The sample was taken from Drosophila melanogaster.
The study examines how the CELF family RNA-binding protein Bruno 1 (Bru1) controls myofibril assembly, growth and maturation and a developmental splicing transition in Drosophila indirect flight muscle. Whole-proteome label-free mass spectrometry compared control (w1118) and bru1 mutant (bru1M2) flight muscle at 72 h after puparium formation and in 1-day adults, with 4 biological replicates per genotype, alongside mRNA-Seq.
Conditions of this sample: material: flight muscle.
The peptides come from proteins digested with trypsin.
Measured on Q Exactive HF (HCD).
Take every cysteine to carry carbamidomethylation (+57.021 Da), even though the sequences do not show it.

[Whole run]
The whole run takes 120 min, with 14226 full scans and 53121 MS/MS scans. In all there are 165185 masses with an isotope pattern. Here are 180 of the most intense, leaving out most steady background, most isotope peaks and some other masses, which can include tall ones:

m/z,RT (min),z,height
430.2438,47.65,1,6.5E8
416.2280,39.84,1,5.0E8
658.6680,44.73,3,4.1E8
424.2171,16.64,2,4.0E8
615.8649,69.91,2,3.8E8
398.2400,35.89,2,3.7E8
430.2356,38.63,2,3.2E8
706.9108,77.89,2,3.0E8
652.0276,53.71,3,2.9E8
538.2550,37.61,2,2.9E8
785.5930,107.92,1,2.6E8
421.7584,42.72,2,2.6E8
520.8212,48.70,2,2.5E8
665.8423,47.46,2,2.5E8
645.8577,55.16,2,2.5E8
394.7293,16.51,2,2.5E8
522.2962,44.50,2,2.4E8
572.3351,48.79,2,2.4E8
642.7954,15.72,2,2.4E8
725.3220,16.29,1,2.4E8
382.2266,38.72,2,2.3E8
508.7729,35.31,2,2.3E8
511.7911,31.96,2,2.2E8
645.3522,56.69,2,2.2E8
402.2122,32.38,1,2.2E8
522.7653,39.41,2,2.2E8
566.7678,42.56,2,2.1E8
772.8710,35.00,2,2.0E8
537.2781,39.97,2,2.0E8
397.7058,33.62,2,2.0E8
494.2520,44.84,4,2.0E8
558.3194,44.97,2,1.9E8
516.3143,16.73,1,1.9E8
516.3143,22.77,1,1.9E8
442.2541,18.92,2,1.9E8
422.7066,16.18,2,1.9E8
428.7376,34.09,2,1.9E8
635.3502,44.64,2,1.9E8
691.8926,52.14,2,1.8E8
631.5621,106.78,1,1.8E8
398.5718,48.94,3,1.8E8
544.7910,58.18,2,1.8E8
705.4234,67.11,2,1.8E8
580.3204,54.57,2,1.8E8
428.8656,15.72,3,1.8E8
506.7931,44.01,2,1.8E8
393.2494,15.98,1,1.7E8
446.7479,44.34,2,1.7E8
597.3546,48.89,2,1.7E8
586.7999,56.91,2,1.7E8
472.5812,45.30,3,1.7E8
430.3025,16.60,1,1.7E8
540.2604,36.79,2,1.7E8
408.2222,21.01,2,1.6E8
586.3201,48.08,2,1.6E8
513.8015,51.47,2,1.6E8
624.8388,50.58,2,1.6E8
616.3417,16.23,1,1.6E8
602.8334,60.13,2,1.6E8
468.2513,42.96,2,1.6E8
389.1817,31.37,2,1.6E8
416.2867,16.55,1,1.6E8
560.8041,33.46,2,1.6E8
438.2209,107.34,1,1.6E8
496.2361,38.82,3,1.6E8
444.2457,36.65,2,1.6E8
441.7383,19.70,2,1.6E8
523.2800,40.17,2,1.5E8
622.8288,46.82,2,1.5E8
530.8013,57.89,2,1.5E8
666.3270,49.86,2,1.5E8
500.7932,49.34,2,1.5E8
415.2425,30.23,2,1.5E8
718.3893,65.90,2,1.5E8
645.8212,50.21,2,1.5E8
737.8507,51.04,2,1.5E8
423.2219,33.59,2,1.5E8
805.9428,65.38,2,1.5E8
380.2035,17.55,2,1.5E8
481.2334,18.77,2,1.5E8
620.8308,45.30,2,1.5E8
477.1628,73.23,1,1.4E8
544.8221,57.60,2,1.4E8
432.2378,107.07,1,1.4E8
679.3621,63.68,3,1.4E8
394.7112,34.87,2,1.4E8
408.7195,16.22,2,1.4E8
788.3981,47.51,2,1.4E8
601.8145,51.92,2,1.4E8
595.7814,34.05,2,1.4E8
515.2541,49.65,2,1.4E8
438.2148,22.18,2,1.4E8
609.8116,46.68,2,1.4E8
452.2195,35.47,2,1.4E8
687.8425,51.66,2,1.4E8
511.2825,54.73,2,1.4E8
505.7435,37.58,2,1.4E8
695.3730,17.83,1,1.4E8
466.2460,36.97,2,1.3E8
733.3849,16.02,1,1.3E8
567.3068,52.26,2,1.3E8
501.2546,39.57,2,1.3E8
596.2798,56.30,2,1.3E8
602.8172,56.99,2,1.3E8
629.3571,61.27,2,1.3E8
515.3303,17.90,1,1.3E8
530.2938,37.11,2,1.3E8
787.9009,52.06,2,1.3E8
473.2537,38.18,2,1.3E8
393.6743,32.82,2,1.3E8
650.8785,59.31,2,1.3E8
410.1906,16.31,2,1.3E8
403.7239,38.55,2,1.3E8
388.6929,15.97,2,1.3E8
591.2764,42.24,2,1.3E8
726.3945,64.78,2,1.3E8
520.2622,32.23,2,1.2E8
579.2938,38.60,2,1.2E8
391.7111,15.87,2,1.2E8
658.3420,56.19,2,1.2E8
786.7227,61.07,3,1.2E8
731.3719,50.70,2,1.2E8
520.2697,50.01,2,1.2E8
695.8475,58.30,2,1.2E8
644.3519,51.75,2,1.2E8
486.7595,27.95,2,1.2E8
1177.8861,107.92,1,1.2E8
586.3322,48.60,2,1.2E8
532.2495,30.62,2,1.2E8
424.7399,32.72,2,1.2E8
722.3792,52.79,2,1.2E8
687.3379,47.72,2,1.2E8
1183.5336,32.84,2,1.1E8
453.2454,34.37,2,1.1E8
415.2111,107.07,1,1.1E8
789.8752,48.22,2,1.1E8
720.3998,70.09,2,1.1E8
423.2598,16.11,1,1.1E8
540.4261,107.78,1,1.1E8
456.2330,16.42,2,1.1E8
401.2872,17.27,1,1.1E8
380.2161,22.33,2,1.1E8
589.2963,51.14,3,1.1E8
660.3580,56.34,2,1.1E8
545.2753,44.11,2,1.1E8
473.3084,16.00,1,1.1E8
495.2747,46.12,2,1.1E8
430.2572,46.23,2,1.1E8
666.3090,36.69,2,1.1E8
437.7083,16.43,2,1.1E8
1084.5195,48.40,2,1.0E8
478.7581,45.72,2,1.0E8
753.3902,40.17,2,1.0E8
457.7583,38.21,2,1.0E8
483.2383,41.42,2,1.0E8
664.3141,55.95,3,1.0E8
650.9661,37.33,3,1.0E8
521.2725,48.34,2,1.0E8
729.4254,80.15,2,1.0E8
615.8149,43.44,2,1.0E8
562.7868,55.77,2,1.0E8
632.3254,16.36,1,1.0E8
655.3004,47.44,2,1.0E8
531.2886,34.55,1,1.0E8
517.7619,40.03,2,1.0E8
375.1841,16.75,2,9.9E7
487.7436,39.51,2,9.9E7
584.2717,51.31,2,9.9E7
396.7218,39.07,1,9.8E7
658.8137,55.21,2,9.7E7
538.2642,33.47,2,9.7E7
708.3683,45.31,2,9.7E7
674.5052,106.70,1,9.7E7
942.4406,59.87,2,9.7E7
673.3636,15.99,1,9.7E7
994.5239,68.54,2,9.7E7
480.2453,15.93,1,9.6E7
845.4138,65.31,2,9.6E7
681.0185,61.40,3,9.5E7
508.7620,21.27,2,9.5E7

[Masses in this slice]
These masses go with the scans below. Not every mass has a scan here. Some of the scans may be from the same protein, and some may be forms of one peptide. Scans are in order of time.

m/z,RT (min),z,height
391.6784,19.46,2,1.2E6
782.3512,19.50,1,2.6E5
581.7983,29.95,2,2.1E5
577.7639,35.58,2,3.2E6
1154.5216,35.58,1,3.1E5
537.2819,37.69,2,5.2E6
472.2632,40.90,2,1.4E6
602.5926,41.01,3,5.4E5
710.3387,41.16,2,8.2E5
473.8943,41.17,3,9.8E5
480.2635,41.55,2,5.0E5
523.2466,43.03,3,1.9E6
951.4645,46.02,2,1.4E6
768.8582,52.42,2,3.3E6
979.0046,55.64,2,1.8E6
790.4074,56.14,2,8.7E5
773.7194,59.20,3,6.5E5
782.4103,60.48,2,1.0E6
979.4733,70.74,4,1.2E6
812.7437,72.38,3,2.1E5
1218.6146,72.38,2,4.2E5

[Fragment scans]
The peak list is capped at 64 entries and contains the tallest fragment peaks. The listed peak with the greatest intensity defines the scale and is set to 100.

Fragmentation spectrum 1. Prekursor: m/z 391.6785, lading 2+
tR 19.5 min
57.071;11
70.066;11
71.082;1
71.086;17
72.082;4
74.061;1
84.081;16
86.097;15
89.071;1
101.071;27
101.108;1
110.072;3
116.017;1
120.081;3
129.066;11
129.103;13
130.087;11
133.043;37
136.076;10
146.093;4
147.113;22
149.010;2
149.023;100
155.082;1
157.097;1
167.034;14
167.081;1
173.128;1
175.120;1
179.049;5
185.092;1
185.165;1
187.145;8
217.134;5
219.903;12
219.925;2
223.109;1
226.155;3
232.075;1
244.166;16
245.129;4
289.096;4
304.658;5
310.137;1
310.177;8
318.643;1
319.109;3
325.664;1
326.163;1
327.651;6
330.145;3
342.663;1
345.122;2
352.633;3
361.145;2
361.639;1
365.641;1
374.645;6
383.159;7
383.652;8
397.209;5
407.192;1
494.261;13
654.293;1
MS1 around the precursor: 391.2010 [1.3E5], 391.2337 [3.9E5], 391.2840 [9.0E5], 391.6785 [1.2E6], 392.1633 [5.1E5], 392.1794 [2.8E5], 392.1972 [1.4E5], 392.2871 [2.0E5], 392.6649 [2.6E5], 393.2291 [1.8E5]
Peaks accounted for: 147.113 is y1 +K | 310.177 is y2 +Y | 397.209 is y3 +S | 494.261 is y4 +P | 654.293 is y5 +C | 327.651 is y5++ | 129.066 is b2 +GA | 289.096 is b3 +C | 129.103 is y1-H2O | 130.087 is y1-NH3 | 318.643 is y5-H2O++ | 101.071 is a2 | 345.122 is int. CPS | 70.066 is immonium P | 84.081 is immonium K-NH3 | 101.108 is immonium K | 133.043 is immonium C(cam) | 136.076 is immonium Y
Leading candidate: GACPSYK 0.99
Protein: PDZ and LIM domain protein Zasp (Zasp52, A1ZA47)

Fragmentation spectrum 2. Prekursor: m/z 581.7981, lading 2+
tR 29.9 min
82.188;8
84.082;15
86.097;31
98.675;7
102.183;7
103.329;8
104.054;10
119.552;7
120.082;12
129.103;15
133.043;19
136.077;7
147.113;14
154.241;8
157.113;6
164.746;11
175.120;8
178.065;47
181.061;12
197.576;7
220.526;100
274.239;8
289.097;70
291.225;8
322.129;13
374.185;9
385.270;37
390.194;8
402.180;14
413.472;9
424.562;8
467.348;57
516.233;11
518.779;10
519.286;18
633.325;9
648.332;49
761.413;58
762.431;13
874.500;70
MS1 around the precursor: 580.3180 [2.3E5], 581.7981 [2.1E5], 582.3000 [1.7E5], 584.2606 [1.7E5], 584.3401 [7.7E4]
Peaks accounted for: 147.113 is y1 +K | 519.286 is y4 +SER | 648.332 is y5 +E | 761.413 is y6 +L | 874.500 is y7 +I | 289.097 is b2 +CQ | 402.180 is b3 +I | 129.103 is y1-H2O | 133.043 is a1 | 374.185 is a3 | 84.082 is immonium K-NH3 | 86.097 is immonium L/I
Leading candidate: CQILESERK 0.99
Protein: PDZ and LIM domain protein Zasp (Zasp52, A1ZA47)

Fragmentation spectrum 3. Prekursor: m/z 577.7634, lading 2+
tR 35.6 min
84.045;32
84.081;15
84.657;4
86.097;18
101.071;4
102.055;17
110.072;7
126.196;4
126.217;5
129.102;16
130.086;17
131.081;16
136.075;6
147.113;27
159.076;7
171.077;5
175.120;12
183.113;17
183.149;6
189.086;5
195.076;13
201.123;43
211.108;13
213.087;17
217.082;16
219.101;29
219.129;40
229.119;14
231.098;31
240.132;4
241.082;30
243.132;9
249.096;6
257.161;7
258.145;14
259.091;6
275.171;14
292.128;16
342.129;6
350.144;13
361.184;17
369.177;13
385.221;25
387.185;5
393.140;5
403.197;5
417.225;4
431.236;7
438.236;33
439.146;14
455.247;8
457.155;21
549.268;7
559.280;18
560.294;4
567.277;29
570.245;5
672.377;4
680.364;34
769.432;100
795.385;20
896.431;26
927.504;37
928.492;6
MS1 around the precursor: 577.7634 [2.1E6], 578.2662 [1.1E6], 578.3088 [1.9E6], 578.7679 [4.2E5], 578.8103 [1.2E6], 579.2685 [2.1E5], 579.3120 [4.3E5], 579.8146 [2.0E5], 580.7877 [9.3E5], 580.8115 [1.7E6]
Peaks accounted for: 147.113 is y1 +K | 275.171 is y2 +Q | 438.236 is y3 +Y | 567.277 is y4 +E | 680.364 is y5 +L | 795.385 is y6 +D | 896.431 is y7 +T | 259.091 is b2 +EE | 129.102 is y1-H2O | 130.086 is y1-NH3 | 257.161 is y2-H2O | 258.145 is y2-NH3 | 549.268 is y4-H2O | 241.082 is b2-H2O | 342.129 is b3-H2O | 457.155 is b4-H2O | 570.245 is b5-H2O | 102.055 is a1 | 231.098 is a2 | 84.045 is immonium E-H2O | 84.081 is immonium K-NH3 | 86.097 is immonium L/I | 101.071 is immonium Q | 136.075 is immonium Y
Leading candidate: EETDLEYQK 0.99
Protein: PDZ and LIM domain protein Zasp (Zasp52, A1ZA47)
Probable second peptide in the scan: EVGTPLQQQR (2+, m/z 578.31): 175.120 is y1 | 229.119 is b2 | 387.185 is b4 | 431.236 is y3 | 672.377 is y5 | 769.432 is y6 | 927.504 is y8

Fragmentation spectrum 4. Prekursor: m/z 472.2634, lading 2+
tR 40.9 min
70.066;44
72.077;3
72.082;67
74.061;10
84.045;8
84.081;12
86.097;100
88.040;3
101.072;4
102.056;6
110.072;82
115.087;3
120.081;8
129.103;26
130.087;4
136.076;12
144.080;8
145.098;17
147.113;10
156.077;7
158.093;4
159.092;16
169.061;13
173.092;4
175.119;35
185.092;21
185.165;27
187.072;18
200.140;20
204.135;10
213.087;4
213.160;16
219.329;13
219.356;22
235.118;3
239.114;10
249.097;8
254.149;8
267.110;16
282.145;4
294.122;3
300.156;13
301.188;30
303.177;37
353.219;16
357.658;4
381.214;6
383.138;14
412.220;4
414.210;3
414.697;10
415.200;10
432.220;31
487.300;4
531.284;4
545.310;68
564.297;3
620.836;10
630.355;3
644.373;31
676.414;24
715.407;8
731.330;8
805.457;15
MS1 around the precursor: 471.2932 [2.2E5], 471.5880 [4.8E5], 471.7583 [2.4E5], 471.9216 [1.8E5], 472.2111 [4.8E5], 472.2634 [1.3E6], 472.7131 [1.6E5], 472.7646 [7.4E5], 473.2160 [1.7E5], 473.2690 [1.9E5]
Peaks accounted for: 175.119 is y1 +R | 303.177 is y2 +Q | 432.220 is y3 +E | 545.310 is y4 +I | 644.373 is y5 +V | 187.072 is b2 +EG | 300.156 is b3 +L | 158.093 is y1-NH3 | 414.210 is y3-H2O | 169.061 is b2-H2O | 282.145 is b3-H2O | 381.214 is b4-H2O | 102.056 is a1 | 185.165 is int. LV-CO | 213.160 is int. LV | 72.082 is immonium V | 84.045 is immonium E-H2O | 86.097 is immonium L/I | 101.072 is immonium Q
Leading candidate: EGLVIEQR 0.99
Protein: PDZ and LIM domain protein Zasp (Zasp52, A1ZA47)

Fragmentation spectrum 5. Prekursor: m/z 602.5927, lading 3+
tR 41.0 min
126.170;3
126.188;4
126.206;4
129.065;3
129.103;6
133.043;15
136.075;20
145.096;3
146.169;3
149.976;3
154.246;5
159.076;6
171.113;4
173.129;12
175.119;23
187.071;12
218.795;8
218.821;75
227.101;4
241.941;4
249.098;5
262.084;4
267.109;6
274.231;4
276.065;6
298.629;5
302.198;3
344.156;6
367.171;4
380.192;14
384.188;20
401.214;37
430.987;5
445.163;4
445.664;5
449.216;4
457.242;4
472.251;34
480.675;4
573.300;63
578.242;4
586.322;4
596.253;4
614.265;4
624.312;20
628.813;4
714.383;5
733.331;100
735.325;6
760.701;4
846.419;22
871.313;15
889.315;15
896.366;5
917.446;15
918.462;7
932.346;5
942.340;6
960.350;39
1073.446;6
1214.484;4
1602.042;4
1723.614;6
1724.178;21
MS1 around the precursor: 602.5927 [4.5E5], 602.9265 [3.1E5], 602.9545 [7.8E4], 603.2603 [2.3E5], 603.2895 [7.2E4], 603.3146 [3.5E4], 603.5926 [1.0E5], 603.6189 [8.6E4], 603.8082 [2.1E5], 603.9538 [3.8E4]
Peaks accounted for: 175.119 is y1 +R | 401.214 is y3 +PE | 472.251 is y4 +A | 573.300 is y5 +T | 733.331 is y6 +C | 367.171 is y6++ | 846.419 is y7 +L | 917.446 is y8 +A | 267.109 is b2 +EH | 380.192 is b3 +L | 614.265 is b5 +SM[Oxidation] | 889.315 is b7 +CD | 445.163 is b7++ | 960.350 is b8 +A | 480.675 is b8++ | 1073.446 is b9 +L | 384.188 is y3-NH3 | 249.098 is b2-H2O | 449.216 is b4-H2O | 596.253 is b5-H2O | 298.629 is b5-H2O++ | 871.313 is b7-H2O | 942.340 is b8-H2O | 159.076 is int. DA-CO | 187.071 is int. DA | 227.101 is int. PE | 262.084 is int. CT | 276.065 is int. CD | 133.043 is immonium C(cam)
Leading candidate: EHLSM[Oxidation]CDALCTAPER 0.99
Protein: PDZ and LIM domain protein Zasp (Zasp52, A1ZA47)

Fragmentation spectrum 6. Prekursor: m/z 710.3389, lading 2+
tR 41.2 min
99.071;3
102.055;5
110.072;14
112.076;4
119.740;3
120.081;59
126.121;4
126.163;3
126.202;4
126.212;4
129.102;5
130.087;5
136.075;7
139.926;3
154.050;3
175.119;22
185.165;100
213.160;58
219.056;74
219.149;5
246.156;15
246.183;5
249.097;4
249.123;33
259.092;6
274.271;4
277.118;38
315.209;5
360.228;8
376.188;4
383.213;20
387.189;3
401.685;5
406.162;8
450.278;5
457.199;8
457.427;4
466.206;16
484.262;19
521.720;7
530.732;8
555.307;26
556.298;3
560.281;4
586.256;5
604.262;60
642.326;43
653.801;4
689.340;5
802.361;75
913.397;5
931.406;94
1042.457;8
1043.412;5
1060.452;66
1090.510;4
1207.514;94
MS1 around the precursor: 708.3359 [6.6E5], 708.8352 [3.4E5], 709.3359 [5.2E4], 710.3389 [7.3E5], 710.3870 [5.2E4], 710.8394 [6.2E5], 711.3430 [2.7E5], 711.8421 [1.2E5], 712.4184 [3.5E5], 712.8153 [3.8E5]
Peaks accounted for: 175.119 is y1 +R | 246.156 is y2 +A | 383.213 is y3 +H | 484.262 is y4 +T | 642.326 is y6 +SA | 802.361 is y7 +C | 401.685 is y7++ | 931.406 is y8 +E | 466.206 is y8++ | 1060.452 is y9 +E | 530.732 is y9++ | 1207.514 is y10 +F | 604.262 is y10++ | 653.801 is y11++ +V | 213.160 is b2 +LV | 360.228 is b3 +F | 913.397 is y8-H2O | 457.199 is y8-H2O++ | 1043.412 is y9-NH3 | 521.720 is y9-H2O++ | 185.165 is a2 | 249.123 is int. FE-CO | 259.092 is int. EE | 277.118 is int. FE | 376.188 is int. VFE | 406.162 is int. FEE | 102.055 is immonium E | 110.072 is immonium H | 120.081 is immonium F
Leading candidate: LVFEECSATHAR 0.99
Protein: PDZ and LIM domain protein Zasp (Zasp52, A1ZA47)

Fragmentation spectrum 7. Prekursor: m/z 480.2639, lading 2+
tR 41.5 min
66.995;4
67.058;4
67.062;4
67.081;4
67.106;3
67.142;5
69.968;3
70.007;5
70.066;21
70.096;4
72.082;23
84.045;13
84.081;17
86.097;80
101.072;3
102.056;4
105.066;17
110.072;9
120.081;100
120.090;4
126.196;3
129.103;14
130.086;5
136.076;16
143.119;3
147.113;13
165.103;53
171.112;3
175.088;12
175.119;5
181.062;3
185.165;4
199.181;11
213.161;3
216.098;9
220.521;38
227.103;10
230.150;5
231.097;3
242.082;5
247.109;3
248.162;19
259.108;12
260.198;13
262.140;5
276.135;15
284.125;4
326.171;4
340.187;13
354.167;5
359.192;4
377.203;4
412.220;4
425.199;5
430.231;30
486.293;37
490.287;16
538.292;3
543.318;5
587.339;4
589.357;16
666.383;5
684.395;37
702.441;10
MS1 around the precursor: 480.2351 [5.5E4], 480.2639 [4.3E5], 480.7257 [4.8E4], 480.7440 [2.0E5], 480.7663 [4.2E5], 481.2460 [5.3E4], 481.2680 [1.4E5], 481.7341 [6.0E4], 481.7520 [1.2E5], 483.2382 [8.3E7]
Peaks accounted for: 147.113 is y1 +K | 260.198 is y2 +I | 486.293 is y4 +PE | 587.339 is y5 +T | 684.395 is y6 +P | 276.135 is b2 +FQ | 129.103 is y1-H2O | 130.086 is y1-NH3 | 666.383 is y6-H2O | 259.108 is b2-NH3 | 227.103 is int. PE | 340.187 is int. PEI | 538.292 is int. PTPEI | 70.066 is immonium P | 84.045 is immonium E-H2O | 84.081 is immonium K-NH3 | 86.097 is immonium L/I | 101.072 is immonium Q | 102.056 is immonium E | 120.081 is immonium F
Leading candidate: FQPTPEIK 0.99
Protein: PDZ and LIM domain protein Zasp (Zasp52, A1ZA47)

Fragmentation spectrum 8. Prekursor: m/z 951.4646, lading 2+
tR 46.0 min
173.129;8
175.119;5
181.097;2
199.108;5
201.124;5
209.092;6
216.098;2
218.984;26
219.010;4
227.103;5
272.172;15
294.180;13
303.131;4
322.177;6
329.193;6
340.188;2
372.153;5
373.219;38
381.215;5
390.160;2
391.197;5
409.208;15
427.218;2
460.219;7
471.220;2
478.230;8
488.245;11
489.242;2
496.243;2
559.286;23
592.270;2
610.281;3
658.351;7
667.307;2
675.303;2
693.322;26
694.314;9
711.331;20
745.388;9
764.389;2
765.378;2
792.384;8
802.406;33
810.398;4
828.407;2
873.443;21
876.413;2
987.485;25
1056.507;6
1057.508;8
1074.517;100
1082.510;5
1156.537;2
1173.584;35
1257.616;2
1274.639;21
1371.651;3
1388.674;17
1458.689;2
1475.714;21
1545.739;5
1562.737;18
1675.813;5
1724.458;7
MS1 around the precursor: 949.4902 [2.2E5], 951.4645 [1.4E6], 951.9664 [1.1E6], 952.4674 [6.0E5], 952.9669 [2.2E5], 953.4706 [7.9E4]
Peaks accounted for: 175.119 is y1 +R | 272.172 is y2 +P | 373.219 is y3 +T | 488.245 is y4 +D | 559.286 is y5 +A | 658.351 is y6 +V | 745.388 is y7 +S | 802.406 is y8 +G | 873.443 is y9 +A | 987.485 is y10 +N | 1074.517 is y11 +S | 1173.584 is y12 +V | 1274.639 is y13 +T | 1388.674 is y14 +N | 1475.714 is y15 +S | 1562.737 is y16 +S | 1675.813 is y17 +L | 227.103 is b2 +EP | 340.188 is b3 +L | 427.218 is b4 +S | 828.407 is b8 | 471.220 is y4-NH3 | 1056.507 is y11-H2O | 1257.616 is y13-NH3 | 1371.651 is y14-NH3 | 1458.689 is y15-NH3 | 209.092 is b2-H2O | 322.177 is b3-H2O | 409.208 is b4-H2O | 496.243 is b5-H2O | 610.281 is b6-H2O | 711.331 is b7-H2O | 810.398 is b8-H2O | 1082.510 is b11-H2O | 199.108 is a2 | 173.129 is int. LS-CO | 201.124 is int. LS | 216.098 is int. NT | 303.131 is int. SNT | 390.160 is int. SSNT
Leading candidate: EPLSSNTVSNAGSVADTPR 0.99
Protein: PDZ and LIM domain protein Zasp (Zasp52, A1ZA47)

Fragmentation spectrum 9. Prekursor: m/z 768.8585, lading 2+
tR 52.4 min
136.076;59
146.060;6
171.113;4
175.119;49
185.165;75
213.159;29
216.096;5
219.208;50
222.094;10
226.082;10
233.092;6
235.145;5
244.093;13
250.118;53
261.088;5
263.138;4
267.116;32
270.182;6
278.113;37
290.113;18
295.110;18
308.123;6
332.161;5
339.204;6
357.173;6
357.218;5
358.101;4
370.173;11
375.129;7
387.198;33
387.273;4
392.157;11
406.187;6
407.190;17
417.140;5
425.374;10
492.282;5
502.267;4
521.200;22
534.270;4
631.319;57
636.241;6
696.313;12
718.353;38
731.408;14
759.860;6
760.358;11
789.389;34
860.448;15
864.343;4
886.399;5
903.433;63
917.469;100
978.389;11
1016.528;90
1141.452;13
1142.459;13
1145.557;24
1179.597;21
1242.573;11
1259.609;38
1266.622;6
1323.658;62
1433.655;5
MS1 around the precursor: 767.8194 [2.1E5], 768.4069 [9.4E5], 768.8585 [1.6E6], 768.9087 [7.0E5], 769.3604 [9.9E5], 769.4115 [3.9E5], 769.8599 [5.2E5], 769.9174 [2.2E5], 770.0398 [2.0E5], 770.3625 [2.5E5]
Peaks accounted for: 175.119 is y1 +R | 387.198 is y3 +PD | 534.270 is y4 +F | 631.319 is y5 +P | 718.353 is y6 +S | 789.389 is y7 +A | 903.433 is y8 +N | 1016.528 is y9 +L | 1145.557 is y10 +E | 1259.609 is y11 +N | 278.113 is b2 +NY | 392.157 is b3 +N | 521.200 is b4 +E | 370.173 is y3-NH3 | 886.399 is y8-NH3 | 1242.573 is y11-NH3 | 261.088 is b2-NH3 | 375.129 is b3-NH3 | 250.118 is a2 | 759.860 is parent-H2O++ | 216.096 is int. NE-CO | 226.082 is int. NE-H2O | 244.093 is int. NE | 332.161 is int. SPF | 136.076 is immonium Y | 760.358 is parent-H2O++ iso1
Leading candidate: NYNELNASPFPDR 0.99
Protein: PDZ and LIM domain protein Zasp (Zasp52, A1ZA47)
Probable second peptide in the scan: VIGSYVGENTELVR (2+, m/z 768.41): 213.159 is b2 | 270.182 is b3 | 387.273 is y3 | 731.408 is y6 | 860.448 is y7 | 917.469 is y8 | 1179.597 is y10 | 1323.658 is y12

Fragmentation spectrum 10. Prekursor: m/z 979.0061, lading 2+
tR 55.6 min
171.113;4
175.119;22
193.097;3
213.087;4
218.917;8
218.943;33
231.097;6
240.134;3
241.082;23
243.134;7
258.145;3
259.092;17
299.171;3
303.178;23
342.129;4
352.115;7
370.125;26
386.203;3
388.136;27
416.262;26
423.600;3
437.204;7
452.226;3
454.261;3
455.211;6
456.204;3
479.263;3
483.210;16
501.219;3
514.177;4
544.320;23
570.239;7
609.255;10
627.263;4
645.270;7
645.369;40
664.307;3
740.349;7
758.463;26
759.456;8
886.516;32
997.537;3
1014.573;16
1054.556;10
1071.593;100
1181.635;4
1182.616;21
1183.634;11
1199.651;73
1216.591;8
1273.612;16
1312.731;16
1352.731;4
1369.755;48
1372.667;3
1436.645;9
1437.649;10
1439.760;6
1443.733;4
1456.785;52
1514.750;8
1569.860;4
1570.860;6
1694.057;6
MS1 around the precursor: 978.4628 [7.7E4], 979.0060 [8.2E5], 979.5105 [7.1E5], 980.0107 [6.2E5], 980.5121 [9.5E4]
Peaks accounted for: 175.119 is y1 +R | 303.178 is y2 +Q | 416.262 is y3 +L | 544.320 is y4 +Q | 645.369 is y5 +T | 886.516 is y7 +QL | 1014.573 is y8 +Q | 1071.593 is y9 +G | 1199.651 is y10 +Q | 1312.731 is y11 +L | 1369.755 is y12 +G | 1456.785 is y13 +S | 1569.860 is y14 +L | 259.092 is b2 +EE | 388.136 is b3 +E | 501.219 is b4 +L | 645.270 is b6 +SG | 997.537 is y8-NH3 | 1054.556 is y9-NH3 | 1181.635 is y10-H2O | 1182.616 is y10-NH3 | 1352.731 is y12-NH3 | 1439.760 is y13-NH3 | 241.082 is b2-H2O | 370.125 is b3-H2O | 483.210 is b4-H2O | 570.239 is b5-H2O | 627.263 is b6-H2O | 740.349 is b7-H2O | 231.097 is a2 | 171.113 is int. GL | 240.134 is int. LSG-H2O | 243.134 is int. EL | 258.145 is int. LSG | 299.171 is int. GLQ | 386.203 is int. SGLQ | 1570.860 is y14 iso1
Leading candidate: EEELSGLQGQQLTQLQR 0.99
Protein: PDZ and LIM domain protein Zasp (Zasp52, A1ZA47)

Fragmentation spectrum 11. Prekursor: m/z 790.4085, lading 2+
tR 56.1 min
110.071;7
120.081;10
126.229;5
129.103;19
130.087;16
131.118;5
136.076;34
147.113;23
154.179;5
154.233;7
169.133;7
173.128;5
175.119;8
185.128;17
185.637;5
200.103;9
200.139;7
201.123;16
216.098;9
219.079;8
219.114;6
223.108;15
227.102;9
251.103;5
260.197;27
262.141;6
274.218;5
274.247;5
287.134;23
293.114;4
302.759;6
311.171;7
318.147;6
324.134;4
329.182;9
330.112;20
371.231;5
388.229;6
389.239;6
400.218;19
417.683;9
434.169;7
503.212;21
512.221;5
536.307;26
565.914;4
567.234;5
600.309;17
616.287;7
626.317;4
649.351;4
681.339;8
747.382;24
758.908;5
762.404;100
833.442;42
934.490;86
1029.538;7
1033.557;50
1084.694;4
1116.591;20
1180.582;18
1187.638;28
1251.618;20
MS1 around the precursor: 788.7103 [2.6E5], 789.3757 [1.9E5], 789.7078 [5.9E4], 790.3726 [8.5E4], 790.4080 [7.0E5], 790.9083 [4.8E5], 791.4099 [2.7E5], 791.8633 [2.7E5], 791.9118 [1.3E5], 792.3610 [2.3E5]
Peaks accounted for: 147.113 is y1 +K | 260.197 is y2 +L | 389.239 is y3 +E | 536.307 is y4 +F | 762.404 is y6 +PE | 833.442 is y7 +A | 934.490 is y8 +T | 1033.557 is y9 +V | 1180.582 is y10 +M[Oxidation] | 1251.618 is y11 +A | 626.317 is y11++ | 201.123 is b2 +LS | 329.182 is b3 +Q | 400.218 is b4 +A | 129.103 is y1-H2O | 130.087 is y1-NH3 | 371.231 is y3-H2O | 1116.591 is y10-CH4SO | 1187.638 is y11-CH4SO | 681.339 is y12-H2O++ | 311.171 is b3-H2O | 173.128 is a2 | 200.103 is int. QA | 216.098 is int. SQ | 219.079 is int. AM[Oxidation] | 227.102 is int. PE | 287.134 is int. SQA | 318.147 is int. AM[Oxidation]V | 434.169 is int. SQAM[Oxidation] | 503.212 is int. PEFE | 120.081 is immonium F
Leading candidate: LSQAM[Oxidation]VTAPEFELK 0.99
Protein: PDZ and LIM domain protein Zasp (Zasp52, A1ZA47)

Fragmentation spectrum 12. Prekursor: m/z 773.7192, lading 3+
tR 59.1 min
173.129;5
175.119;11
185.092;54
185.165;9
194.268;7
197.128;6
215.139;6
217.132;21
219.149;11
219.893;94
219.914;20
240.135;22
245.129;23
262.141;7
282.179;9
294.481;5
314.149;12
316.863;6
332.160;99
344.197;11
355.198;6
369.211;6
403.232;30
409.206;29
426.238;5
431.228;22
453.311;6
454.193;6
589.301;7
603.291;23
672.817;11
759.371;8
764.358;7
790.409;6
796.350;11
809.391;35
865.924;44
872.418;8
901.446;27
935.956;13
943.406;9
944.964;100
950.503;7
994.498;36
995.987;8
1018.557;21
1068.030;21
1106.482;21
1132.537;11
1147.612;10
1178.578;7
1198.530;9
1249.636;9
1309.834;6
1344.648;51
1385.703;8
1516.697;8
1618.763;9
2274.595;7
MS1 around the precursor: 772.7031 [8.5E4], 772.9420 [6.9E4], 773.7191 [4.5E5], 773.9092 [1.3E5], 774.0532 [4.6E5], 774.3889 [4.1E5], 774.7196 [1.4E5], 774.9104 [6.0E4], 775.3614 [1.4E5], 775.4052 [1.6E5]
Peaks accounted for: 262.141 is y2 +DK | 409.206 is y3 +F | 603.291 is y5 +GH | 1132.537 is y9 | 1344.648 is y11 +PD | 672.817 is y11++ | 1516.697 is y13 +TA | 809.391 is y14++ +T | 865.924 is y15++ +L | 901.446 is y16++ +A | 944.964 is y17++ +S | 994.498 is y18++ +V | 1068.030 is y19++ +F | 185.092 is b2 +SP | 332.160 is b3 +F | 431.228 is b4 +V | 589.301 is b6 +SA | 935.956 is y17-H2O++ | 314.149 is b3-H2O | 403.232 is a4 | 197.128 is int. LT-H2O | 215.139 is int. LT | 217.132 is int. PF-CO | 245.129 is int. PF | 344.197 is int. PFV
Leading candidate: SPFVSALTTAPDRPFEGHFDK 0.99
Protein: PDZ and LIM domain protein Zasp (Zasp52, A1ZA47)

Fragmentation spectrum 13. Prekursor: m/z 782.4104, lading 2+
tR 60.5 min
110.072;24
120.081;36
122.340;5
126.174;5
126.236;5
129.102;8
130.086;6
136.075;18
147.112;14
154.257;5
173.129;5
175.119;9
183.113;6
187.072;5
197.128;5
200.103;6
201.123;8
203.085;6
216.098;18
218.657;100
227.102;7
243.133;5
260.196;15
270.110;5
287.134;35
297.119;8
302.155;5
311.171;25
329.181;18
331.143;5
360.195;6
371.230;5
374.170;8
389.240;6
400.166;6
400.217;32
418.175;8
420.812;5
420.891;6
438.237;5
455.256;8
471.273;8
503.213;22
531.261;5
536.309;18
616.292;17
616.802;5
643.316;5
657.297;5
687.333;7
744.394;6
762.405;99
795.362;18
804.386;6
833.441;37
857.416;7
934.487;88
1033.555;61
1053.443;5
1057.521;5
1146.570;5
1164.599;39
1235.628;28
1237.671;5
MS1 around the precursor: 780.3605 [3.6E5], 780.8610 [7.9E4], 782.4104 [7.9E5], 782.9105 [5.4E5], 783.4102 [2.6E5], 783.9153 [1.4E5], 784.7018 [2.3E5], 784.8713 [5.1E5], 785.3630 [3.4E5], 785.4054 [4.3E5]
Compared with scan 11, this peptide measures about 16.00 Da lighter. Shared peaks include scan 11's y1, y2, y3, y4, y6, y7, y8 and y9. Shifted by that mass: that scan's y10 to 1164.599, y11 to 1235.628.
Peaks accounted for: 147.112 is y1 +K | 260.196 is y2 +L | 389.240 is y3 +E | 536.309 is y4 +F | 762.405 is y6 +PE | 833.441 is y7 +A | 934.487 is y8 +T | 1033.555 is y9 +V | 1164.599 is y10 +M | 1235.628 is y11 +A | 201.123 is b2 +LS | 329.181 is b3 +Q | 400.217 is b4 +A | 531.261 is b5 +M | 129.102 is y1-H2O | 130.086 is y1-NH3 | 371.230 is y3-H2O | 744.394 is y6-H2O | 1146.570 is y10-H2O | 183.113 is b2-H2O | 311.171 is b3-H2O | 173.129 is a2 | 200.103 is int. QA | 203.085 is int. AM | 216.098 is int. SQ | 227.102 is int. PE | 243.133 is int. EL | 287.134 is int. SQA | 302.155 is int. AMV | 331.143 is int. QAM | 374.170 is int. PEF | 418.175 is int. SQAM | 503.213 is int. PEFE | 120.081 is immonium F
Leading candidate: LSQAMVTAPEFELK 0.99
Protein: PDZ and LIM domain protein Zasp (Zasp52, A1ZA47)

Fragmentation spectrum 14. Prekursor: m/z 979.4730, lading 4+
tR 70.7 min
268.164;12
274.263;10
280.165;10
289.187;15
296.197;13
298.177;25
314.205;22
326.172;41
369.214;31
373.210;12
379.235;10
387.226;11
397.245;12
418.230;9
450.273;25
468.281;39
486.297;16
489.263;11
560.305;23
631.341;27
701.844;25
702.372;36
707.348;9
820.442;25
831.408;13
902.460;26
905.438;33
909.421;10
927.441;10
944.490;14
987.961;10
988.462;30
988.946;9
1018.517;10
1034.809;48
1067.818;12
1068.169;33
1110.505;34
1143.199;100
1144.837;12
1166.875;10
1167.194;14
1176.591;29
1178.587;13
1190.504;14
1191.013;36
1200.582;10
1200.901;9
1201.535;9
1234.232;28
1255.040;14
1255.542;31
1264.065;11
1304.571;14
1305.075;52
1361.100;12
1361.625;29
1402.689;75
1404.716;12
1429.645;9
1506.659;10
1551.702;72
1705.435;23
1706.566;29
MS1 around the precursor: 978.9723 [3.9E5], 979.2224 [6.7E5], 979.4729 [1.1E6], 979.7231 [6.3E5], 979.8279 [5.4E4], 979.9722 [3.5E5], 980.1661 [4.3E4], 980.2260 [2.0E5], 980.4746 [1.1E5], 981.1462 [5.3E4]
Peaks accounted for: 289.187 is y3 +AAK | 418.230 is y4 +E | 489.263 is y5 +A | 560.305 is y6 +A | 631.341 is y7 +A | 702.372 is y8 +A | 831.408 is y9 +E | 902.460 is y10 +A | 1178.587 is y12 +FE | 988.462 is y19++ | 1110.505 is y21++ +PF | 1190.504 is y22++ +C | 1255.040 is y23++ +E | 1304.571 is y24++ +V | 1361.100 is y25++ +L | 1429.645 is y26++ +H | 1551.702 is y28++ +PF | 1034.809 is y28+++ | 1067.818 is y29+++ +V | 1143.199 is y31+++ +PE | 1166.875 is y32+++ +A | 1234.232 is y34+++ +TT | 314.205 is b3 +VLT | 486.297 is b5 +TA | 296.197 is b3-H2O | 397.245 is b4-H2O | 468.281 is b5-H2O | 326.172 is int. PEV | 387.226 is int. LTTA | 707.348 is int. PEVPFH | 1191.013 is y22++ iso1 | 1255.542 is y23++ iso1 | 1305.075 is y24++ iso1
Leading candidate: VLTTAPEVPFHLVECPFPRPCGDDFEAEAAAAEAAK at M+2 0.99
Protein: PDZ and LIM domain protein Zasp (Zasp52, A1ZA47)

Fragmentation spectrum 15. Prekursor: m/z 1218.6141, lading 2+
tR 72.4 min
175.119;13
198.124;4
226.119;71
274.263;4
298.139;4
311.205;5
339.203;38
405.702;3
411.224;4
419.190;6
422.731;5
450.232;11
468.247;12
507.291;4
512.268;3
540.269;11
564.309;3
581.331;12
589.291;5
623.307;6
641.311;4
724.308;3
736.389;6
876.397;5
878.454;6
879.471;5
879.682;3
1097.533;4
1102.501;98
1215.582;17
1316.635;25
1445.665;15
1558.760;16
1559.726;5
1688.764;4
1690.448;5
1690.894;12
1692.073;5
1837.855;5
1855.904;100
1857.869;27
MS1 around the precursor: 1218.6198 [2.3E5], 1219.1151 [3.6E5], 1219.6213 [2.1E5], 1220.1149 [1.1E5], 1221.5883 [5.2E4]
Peaks accounted for: 175.119 is y1 +R | 419.190 is y3 +ED | 589.291 is y5 +AV | 876.397 is y8 +ASE | 1102.501 is y10 +PE | 1215.582 is y11 +I | 1316.635 is y12 +T | 1445.665 is y13 +E | 1558.760 is y14 +L | 1855.904 is y17 +PAE | 1097.533 is y20++ +PQL | 468.247 is b4 | 581.331 is b5 +L | 878.454 is b8 +PAE | 1837.855 is y17-H2O | 450.232 is b4-H2O | 564.309 is b5-NH3 | 198.124 is int. PQ-CO | 226.119 is int. PQ | 298.139 is int. PAE | 339.203 is int. LPQ | 411.224 is int. LPAE | 507.291 is int. PQLPA | 540.269 is int. PAELE | 641.311 is int. PAELET
Leading candidate: ELPQLPAELETIPEASEAVEDR 0.99
Protein: PDZ and LIM domain protein Zasp (Zasp52, A1ZA47)

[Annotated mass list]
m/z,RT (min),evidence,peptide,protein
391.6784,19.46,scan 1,GACPSYK,Zasp52
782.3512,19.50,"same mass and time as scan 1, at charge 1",GACPSYK,Zasp52
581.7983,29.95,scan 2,CQILESERK,Zasp52
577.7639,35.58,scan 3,EETDLEYQK,Zasp52
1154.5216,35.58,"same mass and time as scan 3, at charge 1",EETDLEYQK,Zasp52
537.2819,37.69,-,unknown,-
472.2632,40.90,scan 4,EGLVIEQR,Zasp52
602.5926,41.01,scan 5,EHLSM[Oxidation]CDALCTAPER,Zasp52
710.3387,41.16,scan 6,LVFEECSATHAR,Zasp52
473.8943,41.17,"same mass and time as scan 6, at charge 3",LVFEECSATHAR,Zasp52
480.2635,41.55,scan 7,FQPTPEIK,Zasp52
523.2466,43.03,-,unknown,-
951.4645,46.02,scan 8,EPLSSNTVSNAGSVADTPR,Zasp52
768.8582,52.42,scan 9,NYNELNASPFPDR,Zasp52
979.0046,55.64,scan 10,EEELSGLQGQQLTQLQR,Zasp52
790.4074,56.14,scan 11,LSQAM[Oxidation]VTAPEFELK,Zasp52
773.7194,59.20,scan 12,SPFVSALTTAPDRPFEGHFDK,Zasp52
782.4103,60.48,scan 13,LSQAMVTAPEFELK,Zasp52
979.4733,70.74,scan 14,VLTTAPEVPFHLVECPFPRPCGDDFEAEAAAAEAAK at M+2,Zasp52
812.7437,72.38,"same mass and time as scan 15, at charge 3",ELPQLPAELETIPEASEAVEDR,Zasp52
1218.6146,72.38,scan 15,ELPQLPAELETIPEASEAVEDR,Zasp52

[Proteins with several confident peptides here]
- Scans 1, 2, 3, 4, 5, 6, 7, 8, 9, 10, 11, 12, 13, 14 and 15: 14 peptides of PDZ and LIM domain protein Zasp (Zasp52, A1ZA47). These scans cover residues 495-501, 793-839, 868-903, 942-955, 992-1012, 1026-1040, 1114-1132, 1141-1149, 1168-1184 and 1534-1558 of its 2194 residues.